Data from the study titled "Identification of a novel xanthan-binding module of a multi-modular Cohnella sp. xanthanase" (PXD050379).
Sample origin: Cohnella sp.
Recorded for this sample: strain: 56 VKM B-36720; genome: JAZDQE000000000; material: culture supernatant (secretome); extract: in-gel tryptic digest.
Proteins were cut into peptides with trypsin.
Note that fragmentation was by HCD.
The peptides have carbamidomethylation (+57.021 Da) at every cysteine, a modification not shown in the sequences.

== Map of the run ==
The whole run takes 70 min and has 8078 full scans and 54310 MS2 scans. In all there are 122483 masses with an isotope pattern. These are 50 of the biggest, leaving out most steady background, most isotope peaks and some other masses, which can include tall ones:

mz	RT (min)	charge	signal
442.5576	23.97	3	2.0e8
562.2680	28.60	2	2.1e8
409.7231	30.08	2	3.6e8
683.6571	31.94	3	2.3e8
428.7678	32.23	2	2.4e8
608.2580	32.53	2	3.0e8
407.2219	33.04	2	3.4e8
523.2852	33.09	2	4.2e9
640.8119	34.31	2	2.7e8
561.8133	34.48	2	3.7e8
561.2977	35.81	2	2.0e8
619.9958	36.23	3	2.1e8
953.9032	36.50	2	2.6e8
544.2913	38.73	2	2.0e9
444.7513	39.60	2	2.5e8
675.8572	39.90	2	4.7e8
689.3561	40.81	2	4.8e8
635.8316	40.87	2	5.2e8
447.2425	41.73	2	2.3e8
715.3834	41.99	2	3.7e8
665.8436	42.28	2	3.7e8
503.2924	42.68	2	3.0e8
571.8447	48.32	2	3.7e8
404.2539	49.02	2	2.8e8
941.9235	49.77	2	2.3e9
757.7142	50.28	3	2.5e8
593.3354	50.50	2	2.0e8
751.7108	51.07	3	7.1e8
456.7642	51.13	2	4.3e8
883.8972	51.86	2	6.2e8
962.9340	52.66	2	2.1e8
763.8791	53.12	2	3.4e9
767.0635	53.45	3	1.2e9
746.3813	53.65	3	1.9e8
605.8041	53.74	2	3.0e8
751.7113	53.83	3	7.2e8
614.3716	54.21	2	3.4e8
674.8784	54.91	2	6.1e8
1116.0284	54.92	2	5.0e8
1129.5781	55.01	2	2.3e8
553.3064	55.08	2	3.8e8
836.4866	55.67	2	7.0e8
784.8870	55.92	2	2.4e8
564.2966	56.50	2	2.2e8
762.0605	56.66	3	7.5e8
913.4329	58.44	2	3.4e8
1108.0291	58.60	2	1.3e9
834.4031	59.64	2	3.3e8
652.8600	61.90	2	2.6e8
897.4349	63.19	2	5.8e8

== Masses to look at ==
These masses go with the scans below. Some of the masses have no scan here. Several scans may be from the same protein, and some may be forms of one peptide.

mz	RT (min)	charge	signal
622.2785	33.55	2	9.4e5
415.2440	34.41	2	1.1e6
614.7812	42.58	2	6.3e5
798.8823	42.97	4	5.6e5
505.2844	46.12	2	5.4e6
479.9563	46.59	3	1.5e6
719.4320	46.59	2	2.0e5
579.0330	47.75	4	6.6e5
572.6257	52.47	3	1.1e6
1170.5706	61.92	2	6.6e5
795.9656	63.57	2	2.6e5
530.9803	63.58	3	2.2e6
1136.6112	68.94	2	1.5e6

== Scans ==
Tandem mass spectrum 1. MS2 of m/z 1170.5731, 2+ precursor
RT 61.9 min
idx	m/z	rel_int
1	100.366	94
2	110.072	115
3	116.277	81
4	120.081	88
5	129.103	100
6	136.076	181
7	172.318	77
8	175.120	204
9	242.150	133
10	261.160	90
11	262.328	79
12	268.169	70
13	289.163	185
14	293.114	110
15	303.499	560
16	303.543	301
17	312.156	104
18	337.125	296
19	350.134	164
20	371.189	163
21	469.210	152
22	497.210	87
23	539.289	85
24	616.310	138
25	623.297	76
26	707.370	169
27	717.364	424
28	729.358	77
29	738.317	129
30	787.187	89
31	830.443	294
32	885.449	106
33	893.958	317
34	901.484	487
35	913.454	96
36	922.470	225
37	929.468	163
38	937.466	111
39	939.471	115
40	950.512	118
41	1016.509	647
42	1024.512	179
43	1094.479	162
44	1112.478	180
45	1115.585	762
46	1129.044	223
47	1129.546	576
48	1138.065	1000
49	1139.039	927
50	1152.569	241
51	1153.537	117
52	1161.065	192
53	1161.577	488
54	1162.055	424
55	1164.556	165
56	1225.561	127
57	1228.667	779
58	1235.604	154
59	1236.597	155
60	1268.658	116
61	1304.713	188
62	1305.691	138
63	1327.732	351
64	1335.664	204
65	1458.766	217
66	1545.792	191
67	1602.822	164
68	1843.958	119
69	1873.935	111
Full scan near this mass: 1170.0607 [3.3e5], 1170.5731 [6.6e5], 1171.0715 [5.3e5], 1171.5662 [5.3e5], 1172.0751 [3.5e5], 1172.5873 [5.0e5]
Rank 1: YEGFGPSGSMVIVDALTNNVNR - secure, 99%
Peak annotations: 120.081 immonium F | 136.076 immonium Y | 175.120 y1 | 289.163 y2 | 293.114 b2 | 350.134 b3 | 469.210 a4 | 497.210 b4 | 616.310 y5 | 717.364 y6 | 738.317 b7 | 830.443 y7 | 885.449 y17-NH3^2 | 893.958 y17^2 | 901.484 y8 | 913.454 y18-H2O^2 | 922.470 y18^2 | 1016.509 y9 | 1024.512 y20^2 | 1094.479 b11-H2O | 1112.478 b11 | 1115.585 y10 | 1161.577 parent-H2O^2 | 1162.055 parent-NH3^2 | 1225.561 b12 | 1228.667 y11 | 1327.732 y12 | 1458.766 y13 | 1545.792 y14 | 1602.822 y15 | 1843.958 y18

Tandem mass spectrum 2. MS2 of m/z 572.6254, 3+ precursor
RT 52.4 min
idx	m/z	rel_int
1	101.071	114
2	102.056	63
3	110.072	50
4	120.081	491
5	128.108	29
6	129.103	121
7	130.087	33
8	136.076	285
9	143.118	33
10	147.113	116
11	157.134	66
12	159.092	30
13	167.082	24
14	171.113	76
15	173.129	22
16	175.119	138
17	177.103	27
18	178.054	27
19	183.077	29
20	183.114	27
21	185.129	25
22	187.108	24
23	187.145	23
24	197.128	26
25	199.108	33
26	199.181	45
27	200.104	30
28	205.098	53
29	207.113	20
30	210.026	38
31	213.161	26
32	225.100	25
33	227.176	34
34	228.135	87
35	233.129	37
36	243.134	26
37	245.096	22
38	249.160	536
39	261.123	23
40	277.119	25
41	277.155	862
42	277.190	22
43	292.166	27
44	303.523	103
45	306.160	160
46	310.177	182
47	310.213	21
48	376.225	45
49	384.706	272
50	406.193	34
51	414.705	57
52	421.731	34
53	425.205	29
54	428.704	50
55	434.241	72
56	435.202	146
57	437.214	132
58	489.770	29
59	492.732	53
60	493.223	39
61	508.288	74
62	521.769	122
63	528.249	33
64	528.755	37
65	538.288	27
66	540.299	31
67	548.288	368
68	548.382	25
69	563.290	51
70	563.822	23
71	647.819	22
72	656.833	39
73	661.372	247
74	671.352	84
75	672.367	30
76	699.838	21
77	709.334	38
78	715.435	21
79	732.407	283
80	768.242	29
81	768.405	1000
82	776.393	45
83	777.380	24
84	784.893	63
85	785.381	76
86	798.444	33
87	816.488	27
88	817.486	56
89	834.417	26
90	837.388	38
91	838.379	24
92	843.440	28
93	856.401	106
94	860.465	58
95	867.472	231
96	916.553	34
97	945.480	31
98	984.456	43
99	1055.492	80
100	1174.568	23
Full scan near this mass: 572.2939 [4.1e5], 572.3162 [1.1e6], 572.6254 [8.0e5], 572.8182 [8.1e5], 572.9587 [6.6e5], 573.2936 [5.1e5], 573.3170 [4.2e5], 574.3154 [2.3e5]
Rank 1: FGLSHDQAQAILEMR - secure, 99%
Peak annotations: 101.071 immonium Q | 102.056 immonium E | 110.072 immonium H | 120.081 immonium F | 175.119 y1 | 177.103 a2 | 205.098 b2 | 306.160 y2 | 421.731 y7-H2O^2 | 428.704 b8^2 | 435.202 y3 | 492.732 b9^2 | 521.769 y9-NH3^2 | 528.249 b10^2 | 528.755 b10^2 13C | 548.288 y4 | 647.819 y11-NH3^2 | 661.372 y5 | 699.838 y12^2 | 732.407 y6 | 776.393 y14-NH3^2 | 784.893 y14^2 | 838.379 b8-H2O | 843.440 y7-NH3 | 856.401 b8 | 860.465 y7 | 984.456 b9 | 1055.492 b10
Apparently also in the isolation window: TPM(+15.99)FLLDYK [z=2] - 147.113 y1 | 199.108 b2 | 310.177 y2 | 425.205 y3 | 538.288 y4 | 798.444 y6 | 945.480 y7

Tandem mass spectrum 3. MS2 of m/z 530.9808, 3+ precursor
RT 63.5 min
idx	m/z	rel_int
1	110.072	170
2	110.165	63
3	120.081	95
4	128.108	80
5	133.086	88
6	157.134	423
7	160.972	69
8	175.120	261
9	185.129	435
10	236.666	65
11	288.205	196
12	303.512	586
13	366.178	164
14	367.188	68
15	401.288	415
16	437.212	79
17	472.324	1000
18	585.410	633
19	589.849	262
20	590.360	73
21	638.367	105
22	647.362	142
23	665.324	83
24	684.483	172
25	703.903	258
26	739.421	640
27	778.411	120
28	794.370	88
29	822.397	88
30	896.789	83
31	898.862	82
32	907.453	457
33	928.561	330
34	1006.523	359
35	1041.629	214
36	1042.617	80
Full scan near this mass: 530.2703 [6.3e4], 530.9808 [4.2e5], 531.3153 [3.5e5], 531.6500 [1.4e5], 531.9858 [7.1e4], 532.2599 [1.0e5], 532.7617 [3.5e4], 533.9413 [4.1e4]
Rank 1: IALDHLDEVIALIR - secure, 99%
Peak annotations: 110.072 immonium H | 157.134 a2 | 175.120 y1 | 185.129 b2 | 236.666 y4^2 | 288.205 y2 | 366.178 internal LDH | 401.288 y3 | 437.212 internal ALDH | 472.324 y4 | 585.410 y5 | 589.849 y10^2 | 647.362 y11^2 | 684.483 y6 | 703.903 y12^2 | 739.421 y13^2 | 778.411 b7 | 907.453 b8 | 1006.523 b9 | 1041.629 y9

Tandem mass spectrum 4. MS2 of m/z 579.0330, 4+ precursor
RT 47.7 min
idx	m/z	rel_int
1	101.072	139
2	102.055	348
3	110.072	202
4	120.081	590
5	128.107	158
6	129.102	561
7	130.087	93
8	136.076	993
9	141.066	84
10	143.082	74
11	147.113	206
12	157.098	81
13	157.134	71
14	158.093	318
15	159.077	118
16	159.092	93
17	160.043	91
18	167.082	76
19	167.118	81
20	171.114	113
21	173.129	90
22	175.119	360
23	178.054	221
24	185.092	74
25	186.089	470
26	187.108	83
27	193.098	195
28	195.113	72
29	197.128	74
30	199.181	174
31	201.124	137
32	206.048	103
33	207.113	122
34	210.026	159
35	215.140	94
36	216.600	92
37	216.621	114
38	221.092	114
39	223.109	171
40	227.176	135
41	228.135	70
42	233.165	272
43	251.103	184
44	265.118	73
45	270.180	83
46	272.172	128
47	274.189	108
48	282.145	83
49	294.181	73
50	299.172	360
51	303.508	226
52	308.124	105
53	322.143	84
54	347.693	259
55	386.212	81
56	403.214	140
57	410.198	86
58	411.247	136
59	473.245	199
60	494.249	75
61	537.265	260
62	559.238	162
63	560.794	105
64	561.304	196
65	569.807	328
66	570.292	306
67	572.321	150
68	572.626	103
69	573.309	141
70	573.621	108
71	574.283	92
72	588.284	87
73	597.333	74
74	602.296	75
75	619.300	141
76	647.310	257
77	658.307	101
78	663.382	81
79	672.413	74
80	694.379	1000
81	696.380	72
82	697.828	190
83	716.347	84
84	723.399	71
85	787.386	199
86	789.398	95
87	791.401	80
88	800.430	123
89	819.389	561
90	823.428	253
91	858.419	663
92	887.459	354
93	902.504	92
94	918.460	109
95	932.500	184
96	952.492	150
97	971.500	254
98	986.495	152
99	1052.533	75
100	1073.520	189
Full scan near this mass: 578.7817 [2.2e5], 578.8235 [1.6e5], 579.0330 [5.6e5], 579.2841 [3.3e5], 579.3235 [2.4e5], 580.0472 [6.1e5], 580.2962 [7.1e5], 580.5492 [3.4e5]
Rank 1: FLKGEEDVTGYSYEPWHVR at M+1 - secure, 99%
Peak annotations: 102.055 immonium E | 110.072 immonium H | 120.081 immonium F | 136.076 immonium Y | 158.093 y1-NH3 | 159.092 immonium W | 175.119 y1 | 233.165 a2 | 274.189 y2 | 308.124 internal GYS | 322.143 internal TGY | 347.693 y5^2 | 403.214 y6-H2O^2 | 410.198 b7^2 | 411.247 y3 | 537.265 y8^2 | 574.283 parent-H2O^4 | 597.333 y4 | 647.310 y10^2 | 694.379 y5 | 697.828 y11^2 | 791.401 a7 | 819.389 b7 | 823.428 y6 | 918.460 b8 | 986.495 y7 | 1073.520 y8

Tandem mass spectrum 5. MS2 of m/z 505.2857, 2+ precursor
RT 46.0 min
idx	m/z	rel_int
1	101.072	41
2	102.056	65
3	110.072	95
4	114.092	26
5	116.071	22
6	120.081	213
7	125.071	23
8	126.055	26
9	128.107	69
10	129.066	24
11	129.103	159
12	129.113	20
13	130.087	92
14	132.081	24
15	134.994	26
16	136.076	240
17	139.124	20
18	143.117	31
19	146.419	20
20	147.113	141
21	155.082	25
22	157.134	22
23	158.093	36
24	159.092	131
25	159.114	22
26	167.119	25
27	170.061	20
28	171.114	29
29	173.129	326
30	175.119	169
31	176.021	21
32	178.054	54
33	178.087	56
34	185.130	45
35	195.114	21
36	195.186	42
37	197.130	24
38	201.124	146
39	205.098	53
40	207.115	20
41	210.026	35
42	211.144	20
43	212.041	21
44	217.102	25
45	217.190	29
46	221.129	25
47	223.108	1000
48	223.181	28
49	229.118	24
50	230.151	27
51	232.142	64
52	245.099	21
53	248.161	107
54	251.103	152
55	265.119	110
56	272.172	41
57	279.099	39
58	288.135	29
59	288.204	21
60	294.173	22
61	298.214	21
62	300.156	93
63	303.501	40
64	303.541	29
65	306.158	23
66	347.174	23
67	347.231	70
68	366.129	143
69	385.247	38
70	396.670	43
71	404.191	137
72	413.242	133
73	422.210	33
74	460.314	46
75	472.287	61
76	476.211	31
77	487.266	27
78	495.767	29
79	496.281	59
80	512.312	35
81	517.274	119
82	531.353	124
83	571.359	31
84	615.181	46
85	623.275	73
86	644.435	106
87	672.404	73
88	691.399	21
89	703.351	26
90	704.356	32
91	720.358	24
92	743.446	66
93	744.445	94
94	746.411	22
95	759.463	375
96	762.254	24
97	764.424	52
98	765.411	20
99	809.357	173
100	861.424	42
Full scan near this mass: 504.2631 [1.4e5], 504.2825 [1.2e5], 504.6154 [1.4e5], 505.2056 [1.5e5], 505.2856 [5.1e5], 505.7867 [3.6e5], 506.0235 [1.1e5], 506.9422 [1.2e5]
Rank 1: SYDIALVTK - secure, 99%
Peak annotations: 129.103 y1-H2O | 130.087 y1-NH3 | 136.076 immonium Y | 147.113 y1 | 223.108 a2 | 230.151 y2-H2O | 248.161 y2 | 251.103 b2 | 298.214 internal IAL | 300.156 internal DIA | 347.231 y3 | 366.129 b3 | 385.247 internal ALVT | 413.242 internal DIAL | 460.314 y4 | 496.281 parent-H2O^2 | 531.353 y5 | 644.435 y6 | 759.463 y7

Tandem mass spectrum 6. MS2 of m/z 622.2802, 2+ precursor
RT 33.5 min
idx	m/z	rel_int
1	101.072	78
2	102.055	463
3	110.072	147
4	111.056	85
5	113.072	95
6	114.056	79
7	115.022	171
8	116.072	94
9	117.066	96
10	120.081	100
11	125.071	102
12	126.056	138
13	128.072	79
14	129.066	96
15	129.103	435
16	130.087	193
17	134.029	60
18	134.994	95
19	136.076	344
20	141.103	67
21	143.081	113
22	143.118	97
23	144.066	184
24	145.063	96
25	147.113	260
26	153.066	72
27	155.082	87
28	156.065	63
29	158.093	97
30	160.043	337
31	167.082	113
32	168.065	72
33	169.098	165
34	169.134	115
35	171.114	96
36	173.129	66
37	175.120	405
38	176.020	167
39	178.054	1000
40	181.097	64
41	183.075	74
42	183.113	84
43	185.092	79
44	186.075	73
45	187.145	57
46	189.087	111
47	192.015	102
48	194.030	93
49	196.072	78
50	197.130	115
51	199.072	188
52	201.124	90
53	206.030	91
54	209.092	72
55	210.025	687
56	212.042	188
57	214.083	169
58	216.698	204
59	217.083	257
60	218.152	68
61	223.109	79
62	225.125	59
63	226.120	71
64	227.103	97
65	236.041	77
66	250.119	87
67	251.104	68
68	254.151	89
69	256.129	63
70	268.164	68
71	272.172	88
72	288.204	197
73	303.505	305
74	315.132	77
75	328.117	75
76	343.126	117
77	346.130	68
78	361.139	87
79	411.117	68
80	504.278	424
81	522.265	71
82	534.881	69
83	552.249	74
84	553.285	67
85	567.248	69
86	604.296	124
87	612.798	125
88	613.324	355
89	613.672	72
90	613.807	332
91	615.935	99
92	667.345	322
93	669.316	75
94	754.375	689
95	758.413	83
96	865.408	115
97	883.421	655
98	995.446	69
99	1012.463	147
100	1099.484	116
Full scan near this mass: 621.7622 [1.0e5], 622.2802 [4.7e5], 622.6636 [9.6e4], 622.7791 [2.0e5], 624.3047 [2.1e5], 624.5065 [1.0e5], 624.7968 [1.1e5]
Rank 1: GSSEESYSELR - secure, 99%
Peak annotations: 102.055 immonium E | 117.066 a2 | 136.076 immonium Y | 145.063 b2 | 158.093 y1-NH3 | 175.120 y1 | 214.083 b3-H2O | 288.204 y2 | 343.126 b4-H2O | 361.139 b4 | 504.278 y4 | 667.345 y5 | 754.375 y6 | 865.408 y7-H2O | 883.421 y7 | 995.446 y8-NH3 | 1012.463 y8 | 1099.484 y9

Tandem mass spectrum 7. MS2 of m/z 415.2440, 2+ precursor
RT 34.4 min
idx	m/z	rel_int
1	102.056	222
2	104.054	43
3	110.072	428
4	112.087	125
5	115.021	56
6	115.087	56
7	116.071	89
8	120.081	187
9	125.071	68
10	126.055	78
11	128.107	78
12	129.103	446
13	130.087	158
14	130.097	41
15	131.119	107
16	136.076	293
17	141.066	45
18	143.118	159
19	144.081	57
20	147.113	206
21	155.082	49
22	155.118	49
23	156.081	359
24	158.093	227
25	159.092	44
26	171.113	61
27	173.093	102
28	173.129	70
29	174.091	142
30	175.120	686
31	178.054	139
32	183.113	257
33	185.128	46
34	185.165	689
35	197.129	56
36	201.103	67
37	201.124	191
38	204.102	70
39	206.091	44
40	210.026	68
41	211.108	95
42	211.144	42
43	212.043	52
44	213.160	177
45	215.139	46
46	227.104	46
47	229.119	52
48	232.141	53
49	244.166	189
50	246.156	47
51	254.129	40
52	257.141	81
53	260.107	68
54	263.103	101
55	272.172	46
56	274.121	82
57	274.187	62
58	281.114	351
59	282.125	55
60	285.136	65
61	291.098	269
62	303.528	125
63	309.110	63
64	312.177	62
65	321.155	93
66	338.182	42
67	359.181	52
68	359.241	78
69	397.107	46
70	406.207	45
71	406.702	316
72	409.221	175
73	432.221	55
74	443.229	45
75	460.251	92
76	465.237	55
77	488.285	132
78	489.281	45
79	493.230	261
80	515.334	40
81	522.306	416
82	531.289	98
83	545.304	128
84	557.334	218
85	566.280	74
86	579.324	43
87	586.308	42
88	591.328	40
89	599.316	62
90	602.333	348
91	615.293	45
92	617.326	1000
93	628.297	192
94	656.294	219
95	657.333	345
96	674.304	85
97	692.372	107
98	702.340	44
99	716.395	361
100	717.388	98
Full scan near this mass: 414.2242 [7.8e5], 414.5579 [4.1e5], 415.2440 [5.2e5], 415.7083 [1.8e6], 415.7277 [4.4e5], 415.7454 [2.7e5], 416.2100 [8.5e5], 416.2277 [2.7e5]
Rank 1: IVEEAIR - favoured, 80% / other - outside chance, 20%
Peak annotations: 102.056 immonium E | 112.087 immonium R-NH3 | 158.093 y1-NH3 | 175.120 y1 | 185.165 a2 | 213.160 b2 | 359.241 y3 | 488.285 y4 | 599.316 y5-H2O | 617.326 y5 | 716.395 y6

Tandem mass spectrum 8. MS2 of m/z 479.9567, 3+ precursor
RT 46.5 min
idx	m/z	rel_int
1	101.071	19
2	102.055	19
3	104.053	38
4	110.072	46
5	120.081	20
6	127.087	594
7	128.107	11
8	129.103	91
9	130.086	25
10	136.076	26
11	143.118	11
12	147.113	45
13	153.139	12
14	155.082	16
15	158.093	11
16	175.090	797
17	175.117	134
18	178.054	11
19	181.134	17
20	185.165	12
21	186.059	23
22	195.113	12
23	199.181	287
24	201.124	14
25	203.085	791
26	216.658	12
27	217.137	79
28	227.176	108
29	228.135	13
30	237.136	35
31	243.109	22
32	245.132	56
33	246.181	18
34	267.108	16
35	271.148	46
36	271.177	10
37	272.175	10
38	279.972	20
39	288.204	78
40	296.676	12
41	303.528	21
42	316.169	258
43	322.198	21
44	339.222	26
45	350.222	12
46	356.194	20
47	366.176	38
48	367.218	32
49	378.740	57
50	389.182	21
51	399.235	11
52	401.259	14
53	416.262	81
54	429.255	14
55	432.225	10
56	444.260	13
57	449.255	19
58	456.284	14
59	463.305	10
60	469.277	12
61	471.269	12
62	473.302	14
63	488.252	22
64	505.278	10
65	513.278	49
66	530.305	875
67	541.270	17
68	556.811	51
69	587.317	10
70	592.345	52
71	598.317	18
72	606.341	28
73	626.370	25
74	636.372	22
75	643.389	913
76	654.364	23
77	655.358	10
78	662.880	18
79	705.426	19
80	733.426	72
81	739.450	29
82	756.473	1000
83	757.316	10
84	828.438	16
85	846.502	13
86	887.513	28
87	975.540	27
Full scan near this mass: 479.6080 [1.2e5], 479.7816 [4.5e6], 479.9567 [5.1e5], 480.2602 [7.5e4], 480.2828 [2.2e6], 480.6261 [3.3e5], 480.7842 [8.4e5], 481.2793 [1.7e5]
Rank 1: IIVHELPYQVVK - probable, 90%
Peak annotations: 101.071 immonium Q | 102.055 immonium E | 110.072 immonium H | 129.103 y1-H2O | 130.086 y1-NH3 | 136.076 immonium Y | 147.113 y1 | 199.181 a2 | 227.176 b2 | 246.181 y2 | 296.676 b5^2 | 367.218 y6^2 | 456.284 y4-NH3 | 463.305 b4 | 473.302 y4 | 556.811 y9^2 | 592.345 b5 | 606.341 y10^2 | 636.372 y5 | 654.364 y11-NH3^2 | 662.880 y11^2 | 705.426 b6 | 733.426 y6 | 846.502 y7 | 975.540 y8

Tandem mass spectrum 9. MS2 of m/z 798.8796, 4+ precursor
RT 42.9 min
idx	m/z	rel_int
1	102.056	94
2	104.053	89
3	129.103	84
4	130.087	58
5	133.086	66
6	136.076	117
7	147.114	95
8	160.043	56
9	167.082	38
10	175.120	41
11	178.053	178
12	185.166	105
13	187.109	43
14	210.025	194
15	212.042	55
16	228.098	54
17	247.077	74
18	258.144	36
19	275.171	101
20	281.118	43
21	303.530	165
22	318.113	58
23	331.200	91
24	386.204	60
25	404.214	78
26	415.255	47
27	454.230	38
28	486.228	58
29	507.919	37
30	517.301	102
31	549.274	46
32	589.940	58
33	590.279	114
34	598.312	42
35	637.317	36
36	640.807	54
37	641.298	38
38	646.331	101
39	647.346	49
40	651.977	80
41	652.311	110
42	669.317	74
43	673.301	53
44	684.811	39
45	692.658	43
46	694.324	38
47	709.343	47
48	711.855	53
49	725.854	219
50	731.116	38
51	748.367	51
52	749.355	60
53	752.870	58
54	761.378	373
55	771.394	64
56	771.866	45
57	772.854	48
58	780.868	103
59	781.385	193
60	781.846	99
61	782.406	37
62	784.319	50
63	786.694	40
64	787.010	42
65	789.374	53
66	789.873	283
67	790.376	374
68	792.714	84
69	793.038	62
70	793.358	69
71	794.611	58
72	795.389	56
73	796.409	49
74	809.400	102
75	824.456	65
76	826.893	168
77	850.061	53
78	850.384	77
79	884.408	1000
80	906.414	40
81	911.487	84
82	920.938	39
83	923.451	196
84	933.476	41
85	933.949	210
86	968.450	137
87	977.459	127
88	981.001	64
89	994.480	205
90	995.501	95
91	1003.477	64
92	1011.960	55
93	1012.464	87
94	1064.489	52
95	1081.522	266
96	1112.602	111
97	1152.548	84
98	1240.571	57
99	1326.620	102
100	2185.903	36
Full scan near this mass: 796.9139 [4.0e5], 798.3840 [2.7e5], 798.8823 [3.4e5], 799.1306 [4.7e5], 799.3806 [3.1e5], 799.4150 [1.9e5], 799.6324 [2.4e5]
Rank 1: TSARPGQSEHQTGLAMDVSSASANYELEQK - secure, 99%
Peak annotations: 102.056 immonium E | 104.053 immonium M | 129.103 y1-H2O | 130.087 y1-NH3 | 136.076 immonium Y | 147.114 y1 | 187.109 internal VS | 247.077 internal MD | 258.144 y2-NH3 | 275.171 y2 | 318.113 internal AMD | 386.204 y3-H2O | 404.214 y3 | 507.919 b15^3 | 517.301 y4 | 589.940 b17^3 | 590.279 b11^2 | 640.807 b12^2 | 646.331 y5 | 651.977 b19^3 | 652.311 b19^3 13C | 669.317 b13^2 | 725.854 b14^2 | 752.870 b15-NH3^2 | 761.378 b15^2 | 794.611 parent-NH3^4 | 809.400 y6 | 826.893 b16^2 | 884.408 b17^2 | 906.414 y7-NH3 | 923.451 y7 | 933.949 b18^2 | 968.450 b19-H2O^2 | 977.459 b19^2 | 994.480 y8 | 1011.960 b20-H2O^2 | 1012.464 b20-NH3^2 | 1064.489 y9-NH3 | 1081.522 y9 | 1152.548 y10 | 1326.620 y12

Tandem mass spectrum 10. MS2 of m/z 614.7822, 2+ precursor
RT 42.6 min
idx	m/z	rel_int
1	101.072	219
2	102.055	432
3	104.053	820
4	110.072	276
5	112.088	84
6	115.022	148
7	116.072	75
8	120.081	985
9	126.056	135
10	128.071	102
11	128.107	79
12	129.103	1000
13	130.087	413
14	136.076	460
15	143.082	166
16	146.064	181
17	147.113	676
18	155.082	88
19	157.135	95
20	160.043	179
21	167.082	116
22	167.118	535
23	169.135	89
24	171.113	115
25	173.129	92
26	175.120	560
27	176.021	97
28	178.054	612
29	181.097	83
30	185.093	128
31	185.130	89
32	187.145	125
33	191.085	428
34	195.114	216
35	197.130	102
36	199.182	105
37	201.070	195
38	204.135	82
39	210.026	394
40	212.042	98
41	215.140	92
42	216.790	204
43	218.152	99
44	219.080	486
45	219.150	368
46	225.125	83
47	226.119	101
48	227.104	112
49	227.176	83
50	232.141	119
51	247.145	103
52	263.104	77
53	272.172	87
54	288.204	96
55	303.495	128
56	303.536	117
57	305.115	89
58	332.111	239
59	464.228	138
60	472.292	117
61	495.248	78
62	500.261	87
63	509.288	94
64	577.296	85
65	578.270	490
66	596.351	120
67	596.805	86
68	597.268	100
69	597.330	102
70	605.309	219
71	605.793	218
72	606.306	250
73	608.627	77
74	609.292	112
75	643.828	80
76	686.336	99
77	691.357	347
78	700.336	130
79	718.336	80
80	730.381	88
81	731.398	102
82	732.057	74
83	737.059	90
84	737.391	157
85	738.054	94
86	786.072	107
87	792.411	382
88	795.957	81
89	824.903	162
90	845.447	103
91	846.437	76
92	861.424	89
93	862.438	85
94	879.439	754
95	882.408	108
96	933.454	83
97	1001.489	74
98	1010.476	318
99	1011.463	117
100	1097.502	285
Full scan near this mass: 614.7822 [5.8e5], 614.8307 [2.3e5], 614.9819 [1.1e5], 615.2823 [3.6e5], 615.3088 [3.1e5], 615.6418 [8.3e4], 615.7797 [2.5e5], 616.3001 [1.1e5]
Rank 1: MSMSTINTMGR - secure, 99%
Peak annotations: 104.053 immonium M | 112.088 immonium R-NH3 | 175.120 y1 | 191.085 a2 | 201.070 b2-H2O | 219.080 b2 | 232.141 y2 | 332.111 b3-H2O | 464.228 y4 | 578.270 y5 | 691.357 y6 | 792.411 y7 | 861.424 y8-H2O | 879.439 y8 | 1010.476 y9 | 1097.502 y10

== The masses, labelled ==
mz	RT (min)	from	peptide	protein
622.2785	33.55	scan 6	GSSEESYSELR	Probable transcriptional regulatory protein KB449_13585 (A0ABT6TJH1)
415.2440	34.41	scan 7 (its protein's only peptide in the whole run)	IVEEAIR (uncertain)	Two-component system response regulator YesN (A0A3D9KML4), if the peptide is right (rests on one peptide)
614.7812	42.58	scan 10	MSMSTINTMGR	gyrA
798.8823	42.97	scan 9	TSARPGQSEHQTGLAMDVSSASANYELEQK	M15 family metallopeptidase (A0ABT6TC54)
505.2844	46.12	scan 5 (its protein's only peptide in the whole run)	SYDIALVTK	Stress responsive alpha/beta barrel protein (A0A3D9KD18) (rests on one peptide)
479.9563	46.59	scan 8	IIVHELPYQVVK	gyrA
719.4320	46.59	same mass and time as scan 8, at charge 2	IIVHELPYQVVK	gyrA
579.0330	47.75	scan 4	FLKGEEDVTGYSYEPWHVR at M+1	M15 family metallopeptidase (A0ABT6TC54)
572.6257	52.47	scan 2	FGLSHDQAQAILEMR	gyrA
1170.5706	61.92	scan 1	YEGFGPSGSMVIVDALTNNVNR	Probable transcriptional regulatory protein KB449_13585 (A0ABT6TJH1)
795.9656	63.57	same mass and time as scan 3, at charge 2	IALDHLDEVIALIR	gyrA
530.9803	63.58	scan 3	IALDHLDEVIALIR	gyrA
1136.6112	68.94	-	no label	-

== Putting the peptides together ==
- Scans 1 and 6: 2 peptides of Probable transcriptional regulatory protein KB449_13585 (KB449_13585, A0ABT6TJH1, Cohnella hashimotonis). These scans cover residues 73-105 of its 239 residues.
- Scans 2, 3, 8 and 10: 4 peptides of DNA gyrase subunit A (gyrA, A0ABT6TTE2, Cohnella hashimotonis). These scans cover residues 258-269, 384-397, 413-427 and 772-782 of its 837 residues.
- Scans 4 and 9: 2 peptides of M15 family metallopeptidase (KB449_05240, A0ABT6TC54, Cohnella hashimotonis). These scans cover residues 240-269 and 292-310 of its 341 residues.